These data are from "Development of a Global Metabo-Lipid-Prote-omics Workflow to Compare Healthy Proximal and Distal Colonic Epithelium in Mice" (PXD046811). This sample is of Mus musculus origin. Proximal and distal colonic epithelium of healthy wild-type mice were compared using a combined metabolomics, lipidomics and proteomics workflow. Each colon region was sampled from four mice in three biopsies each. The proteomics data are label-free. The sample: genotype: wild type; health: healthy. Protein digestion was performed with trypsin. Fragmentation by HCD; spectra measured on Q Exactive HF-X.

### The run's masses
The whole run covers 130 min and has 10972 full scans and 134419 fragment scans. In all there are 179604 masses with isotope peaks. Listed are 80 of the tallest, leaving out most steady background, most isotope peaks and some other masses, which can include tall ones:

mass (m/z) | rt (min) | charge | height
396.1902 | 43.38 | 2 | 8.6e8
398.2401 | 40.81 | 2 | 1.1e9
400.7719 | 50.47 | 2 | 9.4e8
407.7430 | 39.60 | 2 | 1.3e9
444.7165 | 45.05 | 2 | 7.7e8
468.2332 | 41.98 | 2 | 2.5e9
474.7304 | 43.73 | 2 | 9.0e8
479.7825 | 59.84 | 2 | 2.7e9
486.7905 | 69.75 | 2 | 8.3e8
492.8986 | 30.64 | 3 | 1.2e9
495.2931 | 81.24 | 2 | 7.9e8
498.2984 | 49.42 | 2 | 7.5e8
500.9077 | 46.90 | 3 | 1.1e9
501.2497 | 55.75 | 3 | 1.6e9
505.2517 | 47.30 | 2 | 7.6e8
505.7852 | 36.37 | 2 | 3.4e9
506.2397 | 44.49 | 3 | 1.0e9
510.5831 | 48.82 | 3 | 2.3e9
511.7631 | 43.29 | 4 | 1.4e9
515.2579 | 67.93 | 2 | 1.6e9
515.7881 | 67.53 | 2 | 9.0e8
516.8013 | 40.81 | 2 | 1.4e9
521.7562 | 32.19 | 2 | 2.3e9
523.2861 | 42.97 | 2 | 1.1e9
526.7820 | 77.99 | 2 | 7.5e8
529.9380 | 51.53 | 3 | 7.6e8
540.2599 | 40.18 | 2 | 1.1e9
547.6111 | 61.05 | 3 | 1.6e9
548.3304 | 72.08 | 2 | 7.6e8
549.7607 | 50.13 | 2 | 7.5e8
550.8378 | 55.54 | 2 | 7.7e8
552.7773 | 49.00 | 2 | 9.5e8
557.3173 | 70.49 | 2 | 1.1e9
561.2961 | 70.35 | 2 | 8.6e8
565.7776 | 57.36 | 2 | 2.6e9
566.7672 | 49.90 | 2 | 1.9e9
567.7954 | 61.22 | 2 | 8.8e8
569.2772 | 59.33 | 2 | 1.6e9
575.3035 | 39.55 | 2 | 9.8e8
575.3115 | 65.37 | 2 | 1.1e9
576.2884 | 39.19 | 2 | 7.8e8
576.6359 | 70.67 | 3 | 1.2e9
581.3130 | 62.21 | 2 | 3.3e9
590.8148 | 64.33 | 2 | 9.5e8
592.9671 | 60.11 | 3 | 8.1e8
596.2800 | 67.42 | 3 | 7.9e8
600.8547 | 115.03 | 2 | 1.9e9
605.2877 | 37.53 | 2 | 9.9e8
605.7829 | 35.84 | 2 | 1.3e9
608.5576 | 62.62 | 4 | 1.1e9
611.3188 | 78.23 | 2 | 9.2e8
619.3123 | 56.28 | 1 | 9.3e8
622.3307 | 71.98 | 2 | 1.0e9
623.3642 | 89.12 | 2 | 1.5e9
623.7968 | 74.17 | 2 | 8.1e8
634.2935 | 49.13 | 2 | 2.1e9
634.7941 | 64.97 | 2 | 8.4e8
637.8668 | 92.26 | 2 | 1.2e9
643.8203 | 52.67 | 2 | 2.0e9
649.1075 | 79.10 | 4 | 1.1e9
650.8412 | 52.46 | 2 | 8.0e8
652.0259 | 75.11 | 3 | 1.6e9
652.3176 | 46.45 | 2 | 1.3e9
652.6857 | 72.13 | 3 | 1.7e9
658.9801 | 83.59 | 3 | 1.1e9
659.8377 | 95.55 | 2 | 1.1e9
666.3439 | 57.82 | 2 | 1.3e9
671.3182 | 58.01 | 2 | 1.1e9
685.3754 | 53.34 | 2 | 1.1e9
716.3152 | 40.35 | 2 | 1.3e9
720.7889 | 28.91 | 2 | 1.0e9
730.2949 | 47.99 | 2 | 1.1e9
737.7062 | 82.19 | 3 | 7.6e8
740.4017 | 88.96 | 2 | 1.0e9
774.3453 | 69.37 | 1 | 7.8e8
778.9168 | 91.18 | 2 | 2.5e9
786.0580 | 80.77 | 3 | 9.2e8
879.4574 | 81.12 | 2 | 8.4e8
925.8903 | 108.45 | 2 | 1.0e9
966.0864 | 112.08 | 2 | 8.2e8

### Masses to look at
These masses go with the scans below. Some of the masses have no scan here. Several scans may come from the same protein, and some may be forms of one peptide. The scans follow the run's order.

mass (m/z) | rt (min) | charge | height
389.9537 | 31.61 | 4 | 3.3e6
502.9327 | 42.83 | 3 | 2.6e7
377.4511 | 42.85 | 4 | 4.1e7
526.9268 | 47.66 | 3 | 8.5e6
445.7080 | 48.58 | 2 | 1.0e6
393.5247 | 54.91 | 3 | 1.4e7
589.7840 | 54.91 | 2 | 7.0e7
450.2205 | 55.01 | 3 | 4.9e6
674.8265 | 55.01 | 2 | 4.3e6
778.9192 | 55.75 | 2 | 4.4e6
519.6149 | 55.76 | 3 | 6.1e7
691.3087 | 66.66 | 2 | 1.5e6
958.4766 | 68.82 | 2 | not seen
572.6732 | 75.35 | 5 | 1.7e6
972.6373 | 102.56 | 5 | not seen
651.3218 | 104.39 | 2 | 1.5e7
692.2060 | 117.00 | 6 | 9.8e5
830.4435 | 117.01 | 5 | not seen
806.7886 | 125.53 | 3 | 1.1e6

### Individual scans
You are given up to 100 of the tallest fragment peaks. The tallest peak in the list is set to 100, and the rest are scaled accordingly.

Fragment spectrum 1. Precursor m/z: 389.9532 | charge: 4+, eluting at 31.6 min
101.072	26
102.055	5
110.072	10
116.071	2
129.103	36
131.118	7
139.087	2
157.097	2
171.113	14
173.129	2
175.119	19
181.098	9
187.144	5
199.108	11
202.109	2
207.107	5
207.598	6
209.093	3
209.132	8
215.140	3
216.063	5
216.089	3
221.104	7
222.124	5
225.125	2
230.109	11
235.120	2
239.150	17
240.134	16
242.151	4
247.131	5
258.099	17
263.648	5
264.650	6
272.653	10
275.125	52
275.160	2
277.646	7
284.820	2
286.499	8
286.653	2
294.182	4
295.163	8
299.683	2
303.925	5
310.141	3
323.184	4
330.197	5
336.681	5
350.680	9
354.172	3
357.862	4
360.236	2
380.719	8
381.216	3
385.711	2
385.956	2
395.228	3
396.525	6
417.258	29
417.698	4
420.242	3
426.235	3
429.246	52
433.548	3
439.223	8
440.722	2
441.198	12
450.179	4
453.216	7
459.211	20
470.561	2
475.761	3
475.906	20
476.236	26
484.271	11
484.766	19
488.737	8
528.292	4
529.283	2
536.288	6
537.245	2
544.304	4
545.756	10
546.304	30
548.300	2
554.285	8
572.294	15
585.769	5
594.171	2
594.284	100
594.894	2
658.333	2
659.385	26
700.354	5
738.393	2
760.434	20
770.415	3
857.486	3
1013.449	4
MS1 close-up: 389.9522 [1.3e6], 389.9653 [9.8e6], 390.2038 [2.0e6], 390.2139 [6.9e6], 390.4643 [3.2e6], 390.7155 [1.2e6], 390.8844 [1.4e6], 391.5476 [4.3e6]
Ion assignments: immonium Q (101.072); y_1 (175.119); b_2-NH3 (225.125); b_2 (242.151); y_10 3+ (396.525); y_6 2+ (417.698); y_11 3+ (439.223); y_3 (450.179); y_7 2+ (453.216); y_8 2+ (488.737); y_9-NH3 2+ (537.245); y_9 2+ (545.756); y_10-NH3 2+ (585.769); y_10 2+ (594.284); y_11 2+ (658.333)
Rank 1: LQKPNAAIRDC[Carbamidomethyl]DR
Estimated probability: 99%
Protein: Hsc70-interacting protein (St13, Q99L47)
Further peaks fit a co-eluting peptide: HHPSIQPTLEGGKR (4+), giving b_2 (275.125); y_3 (360.236); y_4 (417.258); b_4 (459.211); y_5 (546.304); b_5 (572.294); y_6 (659.385); b_6 (700.354); y_7 (760.434); y_8 (857.486)

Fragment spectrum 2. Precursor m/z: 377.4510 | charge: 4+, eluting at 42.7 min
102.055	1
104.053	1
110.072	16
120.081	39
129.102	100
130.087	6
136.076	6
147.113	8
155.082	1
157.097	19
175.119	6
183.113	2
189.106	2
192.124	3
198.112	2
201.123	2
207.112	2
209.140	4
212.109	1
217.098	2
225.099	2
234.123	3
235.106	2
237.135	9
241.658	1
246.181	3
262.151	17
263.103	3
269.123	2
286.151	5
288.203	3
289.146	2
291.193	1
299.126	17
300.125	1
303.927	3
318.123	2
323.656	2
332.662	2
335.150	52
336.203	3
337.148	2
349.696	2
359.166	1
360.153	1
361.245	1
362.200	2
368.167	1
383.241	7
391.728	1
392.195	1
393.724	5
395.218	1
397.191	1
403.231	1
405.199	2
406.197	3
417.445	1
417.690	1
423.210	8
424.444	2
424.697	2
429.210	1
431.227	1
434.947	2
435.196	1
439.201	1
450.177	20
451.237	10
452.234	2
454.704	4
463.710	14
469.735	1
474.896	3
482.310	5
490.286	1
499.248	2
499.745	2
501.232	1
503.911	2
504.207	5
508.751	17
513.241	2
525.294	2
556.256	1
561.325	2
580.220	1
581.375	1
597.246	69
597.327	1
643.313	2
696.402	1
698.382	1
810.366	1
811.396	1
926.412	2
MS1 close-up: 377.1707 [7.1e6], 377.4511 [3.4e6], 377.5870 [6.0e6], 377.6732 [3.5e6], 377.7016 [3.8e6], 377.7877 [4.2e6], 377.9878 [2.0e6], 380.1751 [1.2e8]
Ion assignments: a_1 (102.055); immonium H (110.072); immonium F (120.081); y_1-H2O (129.102); y_1-NH3 (130.087); y_1 (147.113); y_3 2+ (192.124); b_3 2+ (212.109); y_4 2+ (241.658); y_2 (246.181); b_2-NH3 (269.123); b_2 (286.151); b_5 2+ (289.146); y_5 2+ (291.193); b_6-H2O 2+ (323.656); b_6 2+ (332.662); int VVH (336.203); y_10 3+ (362.200); y_3 (383.241); a_3 (395.218); b_7-H2O 2+ (397.191); b_3-H2O (405.199); b_7 2+ (406.197); b_3 (423.210); b_8-H2O 2+ (454.704); b_8 2+ (463.710); y_4 (482.310); int PGSFD (504.207); b_9 2+ (513.241); y_5 (581.375); y_6 (696.402); b_8 (926.412)
Rank 1: ERHPGSFDVVHVK
Estimated probability: 99%
Protein: Small ribosomal subunit protein eS4 (Rps4x, P62702)
Further peaks fit a co-eluting peptide: LNFSHGTHEYHAETIK (5+), giving y_3 (361.245); y_4 (490.286); y_5 (561.325); y_6 (698.382)

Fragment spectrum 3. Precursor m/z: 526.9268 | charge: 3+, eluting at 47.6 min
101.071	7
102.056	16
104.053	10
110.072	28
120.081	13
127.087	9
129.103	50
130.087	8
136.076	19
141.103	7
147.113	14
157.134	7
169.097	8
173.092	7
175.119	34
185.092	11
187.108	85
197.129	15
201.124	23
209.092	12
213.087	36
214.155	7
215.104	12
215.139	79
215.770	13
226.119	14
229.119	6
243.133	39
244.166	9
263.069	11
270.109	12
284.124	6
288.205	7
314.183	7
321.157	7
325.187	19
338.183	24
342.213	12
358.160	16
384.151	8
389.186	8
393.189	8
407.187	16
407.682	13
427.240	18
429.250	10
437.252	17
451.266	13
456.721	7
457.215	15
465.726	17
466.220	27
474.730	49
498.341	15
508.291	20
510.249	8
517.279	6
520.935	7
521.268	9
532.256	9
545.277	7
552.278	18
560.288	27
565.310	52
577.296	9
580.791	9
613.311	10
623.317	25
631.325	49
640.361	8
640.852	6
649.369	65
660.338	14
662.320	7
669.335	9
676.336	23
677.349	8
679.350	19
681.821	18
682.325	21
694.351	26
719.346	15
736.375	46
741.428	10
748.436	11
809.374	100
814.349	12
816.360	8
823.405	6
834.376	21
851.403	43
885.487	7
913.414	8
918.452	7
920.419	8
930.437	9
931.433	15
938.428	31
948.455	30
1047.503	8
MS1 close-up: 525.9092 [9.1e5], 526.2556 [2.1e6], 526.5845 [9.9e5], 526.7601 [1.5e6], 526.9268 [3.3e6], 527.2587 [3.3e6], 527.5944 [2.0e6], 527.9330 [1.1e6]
Ion assignments: immonium M (104.053); immonium Y (136.076); y_1 (175.119); b_2-NH3 (226.119); int PDG (270.109); int APD (284.124); y_2-NH3 (321.157); b_3-NH3 (325.187); y_2 (338.183); b_3 (342.213); int PDGN (384.151); int VSMA (389.186); b_4 (429.250); y_3 (451.266); y_9-H2O 2+ (465.726); y_9-NH3 2+ (466.220); y_9 2+ (474.730); y_4 (508.291); y_10 2+ (510.249); b_5 (560.288); y_5 (565.310); b_6-H2O (613.311); b_6 (631.325); y_6-NH3 (662.320); y_6 (679.350); y_7-NH3 (719.346); y_7 (736.375); y_8-NH3 (834.376); y_8 (851.403); y_9-H2O (930.437); y_9-NH3 (931.433); y_9 (948.455)
Rank 1: NKVSMAPDGNGGLYR
Estimated probability: 99%
Protein: UDP-N-acetylhexosamine pyrophosphorylase (Uap1, Q91YN5)

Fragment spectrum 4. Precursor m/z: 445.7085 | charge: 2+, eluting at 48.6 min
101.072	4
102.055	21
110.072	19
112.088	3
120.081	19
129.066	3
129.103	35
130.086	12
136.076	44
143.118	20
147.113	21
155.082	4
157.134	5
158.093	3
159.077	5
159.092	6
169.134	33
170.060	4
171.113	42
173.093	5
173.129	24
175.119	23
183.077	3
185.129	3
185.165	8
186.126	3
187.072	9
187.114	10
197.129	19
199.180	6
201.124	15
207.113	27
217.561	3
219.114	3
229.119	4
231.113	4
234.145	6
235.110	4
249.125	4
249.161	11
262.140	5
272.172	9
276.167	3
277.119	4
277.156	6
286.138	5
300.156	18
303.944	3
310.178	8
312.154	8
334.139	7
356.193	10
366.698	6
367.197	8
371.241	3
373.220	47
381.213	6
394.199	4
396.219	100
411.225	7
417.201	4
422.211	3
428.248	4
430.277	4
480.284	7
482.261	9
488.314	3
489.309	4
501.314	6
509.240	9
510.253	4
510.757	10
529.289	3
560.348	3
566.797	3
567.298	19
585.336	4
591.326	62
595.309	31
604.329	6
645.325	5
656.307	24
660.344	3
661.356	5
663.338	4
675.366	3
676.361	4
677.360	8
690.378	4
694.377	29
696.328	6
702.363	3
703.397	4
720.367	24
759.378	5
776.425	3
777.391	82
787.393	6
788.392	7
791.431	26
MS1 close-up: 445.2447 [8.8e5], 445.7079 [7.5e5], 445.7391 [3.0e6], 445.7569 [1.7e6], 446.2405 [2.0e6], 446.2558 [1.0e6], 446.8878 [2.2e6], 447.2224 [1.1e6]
Ion assignments: immonium F (120.081); y_1-H2O (129.103); y_1-NH3 (130.086); immonium Y (136.076); y_1 (147.113); a_2 (207.113); y_2 (234.145); b_2 (235.110); y_4 (422.211); y_5 (509.240); y_6 (656.307)
Rank 1: AYFSGMSK
Estimated probability: 90%
Protein: 5-aminolevulinate synthase, non-specific, mitochondrial (Alas1, Q8VC19)
Further peaks fit a co-eluting peptide: VPVDVAYK (2+), giving b_2 (197.129); y_2 (310.178); y_3 (381.213); b_4 (411.225); y_4 (480.284); y_5 (595.309); y_6 (694.377); y_7 (791.431)

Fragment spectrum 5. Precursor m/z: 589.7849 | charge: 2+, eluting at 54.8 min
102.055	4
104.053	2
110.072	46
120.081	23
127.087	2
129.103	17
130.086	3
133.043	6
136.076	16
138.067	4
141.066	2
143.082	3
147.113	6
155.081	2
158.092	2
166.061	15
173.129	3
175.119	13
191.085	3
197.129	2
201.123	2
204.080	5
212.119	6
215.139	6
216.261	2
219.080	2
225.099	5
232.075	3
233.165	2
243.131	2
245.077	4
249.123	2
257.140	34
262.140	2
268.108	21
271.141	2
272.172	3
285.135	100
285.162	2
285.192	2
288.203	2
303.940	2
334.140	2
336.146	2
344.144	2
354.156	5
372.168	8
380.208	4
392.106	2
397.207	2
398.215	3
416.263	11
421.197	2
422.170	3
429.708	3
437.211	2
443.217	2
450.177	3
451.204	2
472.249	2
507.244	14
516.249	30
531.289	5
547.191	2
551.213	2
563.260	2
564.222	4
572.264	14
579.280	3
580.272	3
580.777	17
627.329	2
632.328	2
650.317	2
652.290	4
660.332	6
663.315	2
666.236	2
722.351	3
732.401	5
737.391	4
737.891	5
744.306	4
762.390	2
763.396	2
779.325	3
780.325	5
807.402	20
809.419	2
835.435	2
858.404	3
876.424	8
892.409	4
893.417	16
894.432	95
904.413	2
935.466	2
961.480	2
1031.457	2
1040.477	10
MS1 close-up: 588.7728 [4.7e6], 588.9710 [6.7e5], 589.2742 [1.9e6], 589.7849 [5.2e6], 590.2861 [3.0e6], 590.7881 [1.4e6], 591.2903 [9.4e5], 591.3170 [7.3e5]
Ion assignments: immonium E (102.055); immonium H (110.072); immonium F (120.081); y_1-NH3 (158.092); y_1 (175.119); int HS (225.099); int ED (245.077); a_2 (257.140); b_2 (285.135); y_2 (288.203); b_3-H2O (354.156); b_3 (372.168); y_3 (416.263); y_8-H2O 2+ (507.244); y_8 2+ (516.249); y_4 (531.289); parent-H2O 2+ (580.777); y_5 (660.332); y_6 (807.402); y_7-H2O (876.424); y_7 (894.432)
Rank 1: FHSFEDQLR
Estimated probability: 99%
Protein: OCIA domain-containing protein 2 (Ociad2, Q9D8W7)
Further peaks fit a co-eluting peptide: HFILDEC[Carbamidomethyl]DK (2+), giving y_1 (147.113); y_2 (262.140); y_3 (422.170); y_4 (551.213); y_5 (666.236); y_6 (779.325); y_7 (892.409)

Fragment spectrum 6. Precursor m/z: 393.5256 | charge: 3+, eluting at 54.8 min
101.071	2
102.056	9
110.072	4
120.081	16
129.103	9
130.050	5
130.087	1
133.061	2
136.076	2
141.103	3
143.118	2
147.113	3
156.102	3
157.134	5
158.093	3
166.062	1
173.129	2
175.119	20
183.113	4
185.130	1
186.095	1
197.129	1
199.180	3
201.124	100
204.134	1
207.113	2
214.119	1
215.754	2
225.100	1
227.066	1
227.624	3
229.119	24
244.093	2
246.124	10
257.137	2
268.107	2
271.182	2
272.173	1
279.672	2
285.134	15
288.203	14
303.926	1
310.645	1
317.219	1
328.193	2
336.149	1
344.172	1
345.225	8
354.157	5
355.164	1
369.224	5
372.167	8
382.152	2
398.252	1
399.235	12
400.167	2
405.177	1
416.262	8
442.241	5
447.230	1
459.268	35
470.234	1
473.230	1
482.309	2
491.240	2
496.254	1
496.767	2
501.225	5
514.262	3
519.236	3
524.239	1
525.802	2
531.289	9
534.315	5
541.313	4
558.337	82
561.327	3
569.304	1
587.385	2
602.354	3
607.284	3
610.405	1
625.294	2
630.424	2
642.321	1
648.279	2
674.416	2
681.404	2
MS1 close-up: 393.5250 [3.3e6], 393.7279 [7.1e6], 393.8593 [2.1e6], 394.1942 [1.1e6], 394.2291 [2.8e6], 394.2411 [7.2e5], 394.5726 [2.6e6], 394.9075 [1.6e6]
The same neutral mass as scan 5, in a different charge state and at about the same time. Shared peaks include that scan's b_2, b_3, y_1, y_2, y_3 and y_4.
Ion assignments: immonium Q (101.071); immonium E (102.056); immonium H (110.072); immonium F (120.081); y_1-NH3 (158.093); y_1 (175.119); a_2 (257.137); b_2 (285.134); y_2 (288.203); a_3 (344.172); b_3-H2O (354.157); b_3 (372.167); b_6 2+ (382.152); y_3-H2O (398.252); y_3-NH3 (399.235); y_3 (416.262); a_4 (491.240); b_4-H2O (501.225); y_4-NH3 (514.262); b_4 (519.236); y_4 (531.289); y_5-H2O (642.321); b_5 (648.279)
Rank 1: FHSFEDQLR
Estimated probability: 99%
Protein: OCIA domain-containing protein 2 (Ociad2, Q9D8W7)

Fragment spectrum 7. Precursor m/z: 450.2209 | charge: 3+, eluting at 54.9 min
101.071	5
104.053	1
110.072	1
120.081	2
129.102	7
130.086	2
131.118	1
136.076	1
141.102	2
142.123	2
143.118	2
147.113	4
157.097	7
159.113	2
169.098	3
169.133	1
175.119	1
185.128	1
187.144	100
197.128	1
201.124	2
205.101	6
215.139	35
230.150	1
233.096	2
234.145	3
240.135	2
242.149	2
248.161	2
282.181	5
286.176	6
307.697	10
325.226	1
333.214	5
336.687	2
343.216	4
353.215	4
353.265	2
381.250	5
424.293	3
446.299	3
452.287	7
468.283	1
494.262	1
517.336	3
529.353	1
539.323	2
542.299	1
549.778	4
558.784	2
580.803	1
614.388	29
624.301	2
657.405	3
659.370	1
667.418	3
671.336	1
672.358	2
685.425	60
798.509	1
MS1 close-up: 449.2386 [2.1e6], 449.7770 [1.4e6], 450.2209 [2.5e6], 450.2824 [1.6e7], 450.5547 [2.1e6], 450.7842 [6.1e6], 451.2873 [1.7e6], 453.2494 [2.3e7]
Ion assignments: immonium M (104.053); immonium F (120.081); y_1-H2O (129.102); y_1-NH3 (130.086); y_1 (147.113); a_2 (205.101); y_2-H2O (230.150); b_2 (233.096); y_2 (248.161); y_8 2+ (494.262); y_4 (542.299); y_9-H2O 2+ (549.778); y_9 2+ (558.784); y_10 2+ (624.301); y_5 (671.336)
Rank 1: TMESTKEFFTK
Estimated probability: 90%
Protein: UDP-N-acetylhexosamine pyrophosphorylase (Uap1, Q91YN5)
Further peaks fit a co-eluting peptide: TIAPALVSK (2+), giving b_2 (215.139); y_2 (234.145); b_3 (286.176); y_3 (333.214); y_4 (446.299); y_5 (517.336); y_6 (614.388); y_7 (685.425); y_8 (798.509)

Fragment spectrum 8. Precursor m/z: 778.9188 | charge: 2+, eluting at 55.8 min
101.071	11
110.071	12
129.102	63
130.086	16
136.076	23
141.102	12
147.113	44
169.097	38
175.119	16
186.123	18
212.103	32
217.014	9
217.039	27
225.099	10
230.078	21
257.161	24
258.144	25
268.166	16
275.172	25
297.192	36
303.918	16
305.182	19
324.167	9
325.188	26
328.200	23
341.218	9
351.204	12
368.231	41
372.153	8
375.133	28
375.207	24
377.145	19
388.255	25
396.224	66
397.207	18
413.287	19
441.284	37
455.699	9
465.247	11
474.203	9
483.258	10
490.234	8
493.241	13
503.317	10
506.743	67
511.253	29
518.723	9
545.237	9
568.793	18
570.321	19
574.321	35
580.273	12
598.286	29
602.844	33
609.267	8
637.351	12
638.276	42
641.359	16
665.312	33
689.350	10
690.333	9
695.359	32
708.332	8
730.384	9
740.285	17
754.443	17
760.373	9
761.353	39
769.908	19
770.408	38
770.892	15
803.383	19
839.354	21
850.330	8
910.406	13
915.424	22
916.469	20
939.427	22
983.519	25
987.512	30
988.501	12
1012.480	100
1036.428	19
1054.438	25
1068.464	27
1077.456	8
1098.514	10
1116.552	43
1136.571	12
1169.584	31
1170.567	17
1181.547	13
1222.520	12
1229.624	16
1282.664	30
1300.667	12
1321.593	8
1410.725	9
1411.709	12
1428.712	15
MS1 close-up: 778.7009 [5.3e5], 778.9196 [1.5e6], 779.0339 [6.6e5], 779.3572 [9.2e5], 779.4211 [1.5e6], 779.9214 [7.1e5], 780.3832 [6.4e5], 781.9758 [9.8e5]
Ion assignments: immonium Q (101.071); y_1-H2O (129.102); y_1-NH3 (130.086); y_1 (147.113); b_2-NH3 (169.097); b_2 (186.123); b_3 (257.161); y_2-NH3 (258.144); y_2 (275.172); b_4 (328.200); y_3 (388.255); a_5 (413.287); b_5 (441.284); b_10-H2O 2+ (483.258); b_6 (570.321); y_5 (574.321); b_7 (641.359); y_6 (689.350); b_8 (754.443); parent-H2O 2+ (769.908); parent-NH3 2+ (770.408); y_7 (803.383); y_8 (916.469); b_10 (983.519); y_9 (987.512); y_10 (1116.552); b_12 (1169.584); y_11 (1229.624); b_13 (1282.664); y_12 (1300.667); b_14 (1410.725); y_14-NH3 (1411.709); y_14 (1428.712)
Rank 1: KGAAIEALNDGELQK
Estimated probability: 99%
Protein: Hsc70-interacting protein (St13, Q99L47)
Further peaks fit a co-eluting peptide: SHVEDGDVAGSPAVPPAEQDPMK (3+), giving b_2 (225.099); b_3 (324.167); y_3 (375.207); y_4 (490.234); b_7 (740.285); b_8 (839.354); y_8 (915.424); y_9 (1012.480); b_11 (1054.438)

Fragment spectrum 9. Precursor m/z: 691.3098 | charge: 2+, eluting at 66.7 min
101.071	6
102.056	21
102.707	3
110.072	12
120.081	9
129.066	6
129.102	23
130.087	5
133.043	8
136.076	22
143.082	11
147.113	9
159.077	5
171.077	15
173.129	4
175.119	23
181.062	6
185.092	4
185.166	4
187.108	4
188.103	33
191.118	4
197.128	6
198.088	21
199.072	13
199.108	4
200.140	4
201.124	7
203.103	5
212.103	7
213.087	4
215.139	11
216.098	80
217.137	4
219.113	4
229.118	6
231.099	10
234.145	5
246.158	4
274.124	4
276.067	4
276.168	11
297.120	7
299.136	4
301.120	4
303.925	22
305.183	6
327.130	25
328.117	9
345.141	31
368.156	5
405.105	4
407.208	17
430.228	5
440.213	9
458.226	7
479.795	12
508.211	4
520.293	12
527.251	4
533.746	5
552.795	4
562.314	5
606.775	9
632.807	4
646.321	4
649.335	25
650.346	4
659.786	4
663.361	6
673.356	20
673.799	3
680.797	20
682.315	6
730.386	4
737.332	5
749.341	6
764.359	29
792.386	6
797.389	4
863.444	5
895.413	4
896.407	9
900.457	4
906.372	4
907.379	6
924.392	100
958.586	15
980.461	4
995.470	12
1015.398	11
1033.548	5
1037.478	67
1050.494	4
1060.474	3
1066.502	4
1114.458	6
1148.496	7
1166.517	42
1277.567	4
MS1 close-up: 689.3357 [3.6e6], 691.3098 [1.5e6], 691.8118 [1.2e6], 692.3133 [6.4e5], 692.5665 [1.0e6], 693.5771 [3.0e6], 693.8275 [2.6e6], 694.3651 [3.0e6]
Ion assignments: immonium E (102.056); immonium C(cam) (133.043); y_1 (175.119); a_2 (188.103); b_2-H2O (198.088); b_2-NH3 (199.072); int TE-CO (203.103); int TE-H2O (213.087); b_2 (216.098); int TE (231.099); int IC[Carbamidomethyl] (274.124); int C[Carbamidomethyl]D (276.067); y_2 (276.168); b_3-H2O (327.130); b_3-NH3 (328.117); b_3 (345.141); int C[Carbamidomethyl]DE (405.105); y_3 (407.208); a_4 (430.228); b_4-H2O (440.213); b_4 (458.226); y_4 (520.293); y_5 (649.335); y_6 (764.359); y_7 (924.392); y_8 (1037.478); y_9 (1166.517)
Rank 1: NTEIC[Carbamidomethyl]DELMTR
Estimated probability: 99%
Protein: 5-aminolevulinate synthase, non-specific, mitochondrial (Alas1, Q8VC19)

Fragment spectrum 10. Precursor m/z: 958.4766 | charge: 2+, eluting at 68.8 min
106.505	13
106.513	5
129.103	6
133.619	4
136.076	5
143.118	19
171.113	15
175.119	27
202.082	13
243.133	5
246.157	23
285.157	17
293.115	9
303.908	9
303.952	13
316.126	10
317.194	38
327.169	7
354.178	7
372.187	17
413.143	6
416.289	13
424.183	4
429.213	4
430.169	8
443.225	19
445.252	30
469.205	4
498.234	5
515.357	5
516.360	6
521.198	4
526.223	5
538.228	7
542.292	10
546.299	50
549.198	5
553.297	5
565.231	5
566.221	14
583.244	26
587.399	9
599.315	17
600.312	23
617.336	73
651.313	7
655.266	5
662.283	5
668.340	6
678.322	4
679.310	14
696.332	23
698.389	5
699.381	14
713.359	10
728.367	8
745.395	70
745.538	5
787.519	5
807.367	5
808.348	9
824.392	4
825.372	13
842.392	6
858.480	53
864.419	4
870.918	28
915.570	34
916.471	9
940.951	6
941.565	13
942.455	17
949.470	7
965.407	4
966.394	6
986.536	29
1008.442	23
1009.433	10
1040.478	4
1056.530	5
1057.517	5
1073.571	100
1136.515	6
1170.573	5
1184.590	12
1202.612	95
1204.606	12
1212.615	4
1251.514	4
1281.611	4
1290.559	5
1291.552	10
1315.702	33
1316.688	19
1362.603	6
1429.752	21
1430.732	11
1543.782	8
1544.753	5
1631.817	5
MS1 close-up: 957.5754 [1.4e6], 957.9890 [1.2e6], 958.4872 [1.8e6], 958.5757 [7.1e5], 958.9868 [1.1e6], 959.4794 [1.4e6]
Ion assignments: a_2 (143.118); b_2 (171.113); y_1 (175.119); int NS (202.082); int LE (243.133); y_2 (246.157); b_3 (285.157); int NSN (316.126); y_3 (317.194); b_4-H2O (354.178); b_4 (372.187); int INSN (429.213); int NSNN (430.169); y_4 (445.252); b_5-NH3 (469.205); y_5 (546.299); b_6-NH3 (583.244); y_6-NH3 (600.312); y_6 (617.336); b_7-NH3 (696.332); b_7 (713.359); y_7-NH3 (728.367); y_7 (745.395); b_8-H2O (824.392); b_8-NH3 (825.372); y_8 (858.480); y_16-NH3 2+ (864.419); parent-NH3 2+ (949.470); y_9 (986.536); y_10 (1073.571); b_11 (1170.573); y_11 (1202.612); b_12-NH3 (1281.611); y_12 (1315.702); y_13 (1429.752); y_14 (1543.782)
Rank 1: GINSNNLESQLQATQAAR isolated at M+1
Estimated probability: 90%
Protein: Importin subunit alpha-1 (Kpna2, P52293)

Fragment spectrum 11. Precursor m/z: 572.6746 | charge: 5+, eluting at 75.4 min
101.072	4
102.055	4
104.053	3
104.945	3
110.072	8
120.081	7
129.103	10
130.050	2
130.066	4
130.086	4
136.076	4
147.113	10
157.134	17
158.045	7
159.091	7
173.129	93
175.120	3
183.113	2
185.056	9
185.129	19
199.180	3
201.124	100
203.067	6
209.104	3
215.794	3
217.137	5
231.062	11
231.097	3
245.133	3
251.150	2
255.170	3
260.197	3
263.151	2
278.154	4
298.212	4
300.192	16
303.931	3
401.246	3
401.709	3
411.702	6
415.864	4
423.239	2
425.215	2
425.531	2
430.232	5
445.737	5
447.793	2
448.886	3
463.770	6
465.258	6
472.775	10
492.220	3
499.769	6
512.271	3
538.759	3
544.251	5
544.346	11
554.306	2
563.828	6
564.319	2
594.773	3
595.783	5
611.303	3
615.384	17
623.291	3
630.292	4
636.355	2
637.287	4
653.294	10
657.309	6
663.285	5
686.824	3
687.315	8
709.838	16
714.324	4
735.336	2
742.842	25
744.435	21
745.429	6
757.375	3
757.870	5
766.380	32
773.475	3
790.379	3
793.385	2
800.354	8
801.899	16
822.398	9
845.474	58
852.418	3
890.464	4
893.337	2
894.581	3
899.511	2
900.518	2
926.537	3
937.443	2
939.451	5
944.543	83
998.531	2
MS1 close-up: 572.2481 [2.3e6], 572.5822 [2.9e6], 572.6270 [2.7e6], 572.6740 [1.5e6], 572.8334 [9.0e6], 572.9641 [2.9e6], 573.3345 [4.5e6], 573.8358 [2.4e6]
Ion assignments: immonium E (102.055); immonium M (104.053); immonium H (110.072); immonium F (120.081); immonium W (159.091); y_1 (175.120); b_2 (209.104); b_9 2+ (544.251); y_11 2+ (594.773); y_12 2+ (630.292); b_10 2+ (637.287); b_11 2+ (686.824); y_13 2+ (687.315); y_14-NH3 2+ (735.336); b_20 3+ (766.380); y_7 (790.379); y_15 2+ (793.385); y_8 (937.443)
Rank 1: HALMSLHHC[Carbamidomethyl]WVLNAGGHFIDENGSR isolated at M+1
Estimated probability: 75%
Runners-up: something else (confidence 25%)
Protein: UDP-N-acetylhexosamine pyrophosphorylase (Uap1, Q91YN5), if the peptide is right

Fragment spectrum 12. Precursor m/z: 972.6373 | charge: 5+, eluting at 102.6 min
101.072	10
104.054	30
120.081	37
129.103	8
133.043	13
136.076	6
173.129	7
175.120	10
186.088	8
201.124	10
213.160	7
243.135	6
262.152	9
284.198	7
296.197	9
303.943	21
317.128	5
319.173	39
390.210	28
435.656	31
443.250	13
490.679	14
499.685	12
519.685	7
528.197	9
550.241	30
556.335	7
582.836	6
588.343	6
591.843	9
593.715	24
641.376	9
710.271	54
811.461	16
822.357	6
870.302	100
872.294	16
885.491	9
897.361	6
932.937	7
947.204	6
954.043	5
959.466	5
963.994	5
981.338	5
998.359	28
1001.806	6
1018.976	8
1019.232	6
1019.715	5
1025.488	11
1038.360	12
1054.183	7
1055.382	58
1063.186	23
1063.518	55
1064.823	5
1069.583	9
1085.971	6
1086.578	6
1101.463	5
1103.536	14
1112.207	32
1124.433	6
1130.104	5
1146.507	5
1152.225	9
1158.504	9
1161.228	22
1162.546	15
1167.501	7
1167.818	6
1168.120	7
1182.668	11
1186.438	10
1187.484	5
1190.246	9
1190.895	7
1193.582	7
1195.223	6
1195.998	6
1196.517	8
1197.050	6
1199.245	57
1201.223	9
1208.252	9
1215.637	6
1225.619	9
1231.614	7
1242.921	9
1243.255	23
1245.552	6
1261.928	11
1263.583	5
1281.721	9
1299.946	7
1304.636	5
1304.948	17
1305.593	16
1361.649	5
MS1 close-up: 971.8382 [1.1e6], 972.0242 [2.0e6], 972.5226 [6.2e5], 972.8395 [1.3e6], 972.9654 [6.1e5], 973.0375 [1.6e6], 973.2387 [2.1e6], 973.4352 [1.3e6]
Ion assignments: -
Rank 1: unidentified

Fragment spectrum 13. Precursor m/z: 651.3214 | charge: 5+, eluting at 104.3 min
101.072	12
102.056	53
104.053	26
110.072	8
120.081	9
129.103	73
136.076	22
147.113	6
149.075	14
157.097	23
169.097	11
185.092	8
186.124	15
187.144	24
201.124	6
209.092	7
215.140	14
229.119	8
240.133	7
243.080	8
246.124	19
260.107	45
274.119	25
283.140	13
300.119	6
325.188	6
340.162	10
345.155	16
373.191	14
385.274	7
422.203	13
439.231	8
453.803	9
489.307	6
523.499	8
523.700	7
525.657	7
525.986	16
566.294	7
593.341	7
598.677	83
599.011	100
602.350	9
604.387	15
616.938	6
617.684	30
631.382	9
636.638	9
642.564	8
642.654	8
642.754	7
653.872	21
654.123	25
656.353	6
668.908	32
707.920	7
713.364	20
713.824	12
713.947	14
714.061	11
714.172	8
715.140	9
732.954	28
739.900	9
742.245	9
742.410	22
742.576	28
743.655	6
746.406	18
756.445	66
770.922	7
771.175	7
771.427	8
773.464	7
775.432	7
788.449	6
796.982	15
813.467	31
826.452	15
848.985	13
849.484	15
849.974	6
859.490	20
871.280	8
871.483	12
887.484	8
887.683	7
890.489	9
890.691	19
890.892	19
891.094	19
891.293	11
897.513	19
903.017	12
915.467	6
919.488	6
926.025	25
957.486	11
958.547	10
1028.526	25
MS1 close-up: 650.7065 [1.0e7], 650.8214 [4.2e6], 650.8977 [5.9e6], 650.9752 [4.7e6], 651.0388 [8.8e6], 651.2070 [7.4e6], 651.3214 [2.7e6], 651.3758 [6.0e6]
Ion assignments: -
Rank 1: no peptide assigned

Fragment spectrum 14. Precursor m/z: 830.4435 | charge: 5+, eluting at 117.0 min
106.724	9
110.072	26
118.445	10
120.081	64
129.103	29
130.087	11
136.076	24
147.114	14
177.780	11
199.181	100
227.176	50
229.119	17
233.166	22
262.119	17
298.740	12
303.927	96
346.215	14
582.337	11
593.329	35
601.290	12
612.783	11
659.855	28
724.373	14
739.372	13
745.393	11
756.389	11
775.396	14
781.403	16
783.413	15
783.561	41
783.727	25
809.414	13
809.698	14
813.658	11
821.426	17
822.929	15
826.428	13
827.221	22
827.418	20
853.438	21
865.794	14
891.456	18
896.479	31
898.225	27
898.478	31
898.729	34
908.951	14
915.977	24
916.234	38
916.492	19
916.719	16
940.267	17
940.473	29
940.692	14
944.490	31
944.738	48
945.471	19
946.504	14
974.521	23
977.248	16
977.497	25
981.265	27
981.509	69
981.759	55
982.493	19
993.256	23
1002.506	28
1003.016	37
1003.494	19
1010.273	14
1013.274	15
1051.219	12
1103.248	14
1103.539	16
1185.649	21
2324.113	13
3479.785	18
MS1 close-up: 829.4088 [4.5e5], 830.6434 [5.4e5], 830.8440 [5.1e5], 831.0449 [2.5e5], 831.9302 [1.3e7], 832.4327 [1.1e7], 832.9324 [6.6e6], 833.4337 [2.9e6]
Ion assignments: immonium H (110.072); immonium F (120.081); y_1-H2O (129.103); y_1-NH3 (130.087); immonium Y (136.076); y_1 (147.114); a_2 (199.181); b_2 (227.176); y_3 (346.215); y_5 (582.337); y_10 2+ (593.329); y_12 2+ (739.372); b_15-H2O 2+ (821.426); y_17 2+ (1002.506); y_17 2+ iso1 (1003.016); y_10 (1185.649)
Rank 1: LLFNAGNIANHFFTVPFLKDVVNVYEPQLQHHVAQK
Estimated probability: 60%
Runners-up: something else (confidence 40%)
Protein: UDP-N-acetylhexosamine pyrophosphorylase (Uap1, Q91YN5), if the peptide is right

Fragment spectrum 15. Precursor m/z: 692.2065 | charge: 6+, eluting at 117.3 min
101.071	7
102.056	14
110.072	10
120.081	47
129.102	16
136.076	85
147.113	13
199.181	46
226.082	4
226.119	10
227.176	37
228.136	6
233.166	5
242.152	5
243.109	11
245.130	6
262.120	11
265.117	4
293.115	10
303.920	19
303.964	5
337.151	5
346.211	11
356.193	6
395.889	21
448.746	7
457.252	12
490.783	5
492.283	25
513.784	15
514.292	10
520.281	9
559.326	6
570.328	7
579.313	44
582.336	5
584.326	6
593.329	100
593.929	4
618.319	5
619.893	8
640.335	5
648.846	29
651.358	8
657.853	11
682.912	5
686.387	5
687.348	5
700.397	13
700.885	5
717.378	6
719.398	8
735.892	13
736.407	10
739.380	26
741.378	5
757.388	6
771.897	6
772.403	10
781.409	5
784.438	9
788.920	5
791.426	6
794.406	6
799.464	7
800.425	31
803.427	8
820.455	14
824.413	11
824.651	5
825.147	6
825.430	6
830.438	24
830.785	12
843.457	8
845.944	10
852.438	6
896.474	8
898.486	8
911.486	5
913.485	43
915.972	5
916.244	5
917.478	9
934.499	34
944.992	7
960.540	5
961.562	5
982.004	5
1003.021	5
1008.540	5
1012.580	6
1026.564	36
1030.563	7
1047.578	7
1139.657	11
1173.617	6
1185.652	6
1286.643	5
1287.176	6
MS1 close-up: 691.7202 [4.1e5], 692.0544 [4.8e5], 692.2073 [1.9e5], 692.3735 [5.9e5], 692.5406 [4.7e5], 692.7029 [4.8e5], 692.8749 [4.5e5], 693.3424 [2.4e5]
Ion assignments: immonium Q (101.071); immonium E (102.056); immonium H (110.072); immonium F (120.081); y_1-H2O (129.102); immonium Y (136.076); y_1 (147.113); a_2 (199.181); int PQ (226.119); b_2 (227.176); int NI (228.136); int QL (242.152); int NAG (243.109); int PF (245.130); int FN (262.120); int YE-CO (265.117); int YE (293.115); y_3 (346.211); int AGNI (356.193); y_10 3+ (395.889); b_5 (559.326); y_5 (582.336); y_10 2+ (593.329); y_11-H2O 2+ (648.846); y_11 2+ (657.853); y_6 (719.398); y_12 2+ (739.380); int PQLQHH (741.378); b_14-H2O 2+ (771.897); b_14-NH3 2+ (772.403); y_13 2+ (788.920); b_15 2+ (830.438); y_14 2+ (845.944); y_16 2+ (944.992); y_8 (960.540); y_10 (1185.652)
Rank 1: LLFNAGNIANHFFTVPFLKDVVNVYEPQLQHHVAQK
Estimated probability: 90%
Protein: UDP-N-acetylhexosamine pyrophosphorylase (Uap1, Q91YN5)
Further peaks fit a co-eluting peptide: FLSHSLVELLNQISPTFK (3+), giving y_4 (492.283); y_5 (579.313); b_7 (784.438); y_7 (820.455); b_8 (913.485); y_8 (934.499); b_9 (1026.564); b_10 (1139.657)

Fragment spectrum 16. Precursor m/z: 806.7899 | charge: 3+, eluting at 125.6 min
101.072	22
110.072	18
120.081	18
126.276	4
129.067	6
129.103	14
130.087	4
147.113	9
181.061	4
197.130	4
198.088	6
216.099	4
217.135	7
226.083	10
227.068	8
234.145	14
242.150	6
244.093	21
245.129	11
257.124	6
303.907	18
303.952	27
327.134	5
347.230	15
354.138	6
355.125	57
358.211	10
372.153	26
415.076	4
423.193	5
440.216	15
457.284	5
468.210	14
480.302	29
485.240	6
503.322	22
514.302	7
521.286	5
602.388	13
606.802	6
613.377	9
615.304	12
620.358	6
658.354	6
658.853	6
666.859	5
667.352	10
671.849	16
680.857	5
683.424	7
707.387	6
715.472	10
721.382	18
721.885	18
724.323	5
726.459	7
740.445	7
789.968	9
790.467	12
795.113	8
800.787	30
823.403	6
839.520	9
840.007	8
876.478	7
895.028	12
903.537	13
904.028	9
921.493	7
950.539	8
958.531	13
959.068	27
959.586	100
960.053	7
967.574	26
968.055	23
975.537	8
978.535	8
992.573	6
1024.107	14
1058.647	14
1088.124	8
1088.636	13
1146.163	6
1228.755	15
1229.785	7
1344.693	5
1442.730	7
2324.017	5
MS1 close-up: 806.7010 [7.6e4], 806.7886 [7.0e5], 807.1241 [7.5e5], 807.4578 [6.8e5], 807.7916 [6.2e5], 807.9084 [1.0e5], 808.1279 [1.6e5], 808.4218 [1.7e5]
Ion assignments: a_1 (101.072); immonium H (110.072); immonium F (120.081); y_1-H2O (129.103); y_1-NH3 (130.087); y_1 (147.113); int VP (197.130); a_2 (216.099); int PF-CO (217.135); b_2-H2O (226.083); b_2-NH3 (227.068); y_2 (234.145); int QI (242.150); b_2 (244.093); int PF (245.129); int QQ (257.124); y_3 (347.230); b_3-H2O (354.138); b_3-NH3 (355.125); int PFL (358.211); b_3 (372.153); int LVPF (457.284); b_4-NH3 (468.210); y_9 2+ (480.302); b_4 (485.240); y_5 (503.322); int PFLVG (514.302); y_6 (602.388); b_11-H2O 2+ (615.304); b_12-H2O 2+ (671.849); b_12 2+ (680.857); y_13 2+ (683.424); y_7 (715.472); b_13-H2O 2+ (721.382); b_13-NH3 2+ (721.885); b_6-NH3 (724.323); y_14 2+ (740.445); y_15 2+ (789.968); y_15 2+ iso1 (790.467); parent-H2O 3+ (800.787); b_7-NH3 (823.403); y_16 2+ (839.520); y_17-NH3 2+ (895.028); y_17 2+ (903.537); b_8-H2O (921.493); b_17 2+ (958.531); y_18-NH3 2+ (959.068); y_9 (959.586); y_18 2+ (967.574); b_18-NH3 2+ (978.535); y_19 2+ (1024.107); y_10 (1058.647); y_20 2+ (1088.124); y_12 (1228.755); b_13-NH3 (1442.730)
Rank 1: QDQIQQVVNHGLVPFLVGVLSK
Estimated probability: 99%
Protein: Importin subunit alpha-1 (Kpna2, P52293)

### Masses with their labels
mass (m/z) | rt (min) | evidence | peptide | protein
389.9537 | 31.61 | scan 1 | LQKPNAAIRDC[Carbamidomethyl]DR | St13
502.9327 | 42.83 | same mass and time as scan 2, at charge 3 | ERHPGSFDVVHVK | Rps4x
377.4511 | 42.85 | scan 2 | ERHPGSFDVVHVK | Rps4x
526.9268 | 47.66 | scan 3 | NKVSMAPDGNGGLYR | Uap1
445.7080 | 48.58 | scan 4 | AYFSGMSK | Alas1
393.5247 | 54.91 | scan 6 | FHSFEDQLR | Ociad2
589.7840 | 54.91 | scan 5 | FHSFEDQLR | Ociad2
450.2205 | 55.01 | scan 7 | TMESTKEFFTK | Uap1
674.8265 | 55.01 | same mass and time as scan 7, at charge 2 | TMESTKEFFTK | Uap1
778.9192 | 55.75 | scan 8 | KGAAIEALNDGELQK | St13
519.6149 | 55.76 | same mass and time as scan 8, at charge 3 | KGAAIEALNDGELQK | St13
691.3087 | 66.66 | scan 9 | NTEIC[Carbamidomethyl]DELMTR | Alas1
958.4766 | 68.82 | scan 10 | GINSNNLESQLQATQAAR isolated at M+1 | Kpna2
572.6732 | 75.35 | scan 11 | HALMSLHHC[Carbamidomethyl]WVLNAGGHFIDENGSR isolated at M+1 (uncertain) | Uap1, if the peptide is right
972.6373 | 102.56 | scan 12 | unassigned | -
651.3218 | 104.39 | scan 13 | unassigned | -
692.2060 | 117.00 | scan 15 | LLFNAGNIANHFFTVPFLKDVVNVYEPQLQHHVAQK | Uap1
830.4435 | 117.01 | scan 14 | LLFNAGNIANHFFTVPFLKDVVNVYEPQLQHHVAQK (uncertain) | Uap1, if the peptide is right
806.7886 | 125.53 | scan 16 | QDQIQQVVNHGLVPFLVGVLSK | Kpna2

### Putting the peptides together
- Scans 1 and 8: 2 peptides of Hsc70-interacting protein (St13, Q99L47). These scans cover residues 117-131 and 160-172 of its 371 residues.
- Scans 3, 7 and 15: 3 peptides of UDP-N-acetylhexosamine pyrophosphorylase (Uap1, Q91YN5). These scans cover residues 170-180, 214-228 and 321-356 of its 522 residues. Scans 11 and 14 may belong here too.
- Scans 4 and 9: 2 peptides of 5-aminolevulinate synthase, non-specific, mitochondrial (Alas1, Q8VC19). These scans cover residues 542-552 and 629-636 of its 642 residues.
- Scans 10 and 16: 2 peptides of Importin subunit alpha-1 (Kpna2, P52293). These scans cover residues 84-101 and 367-388 of its 529 residues.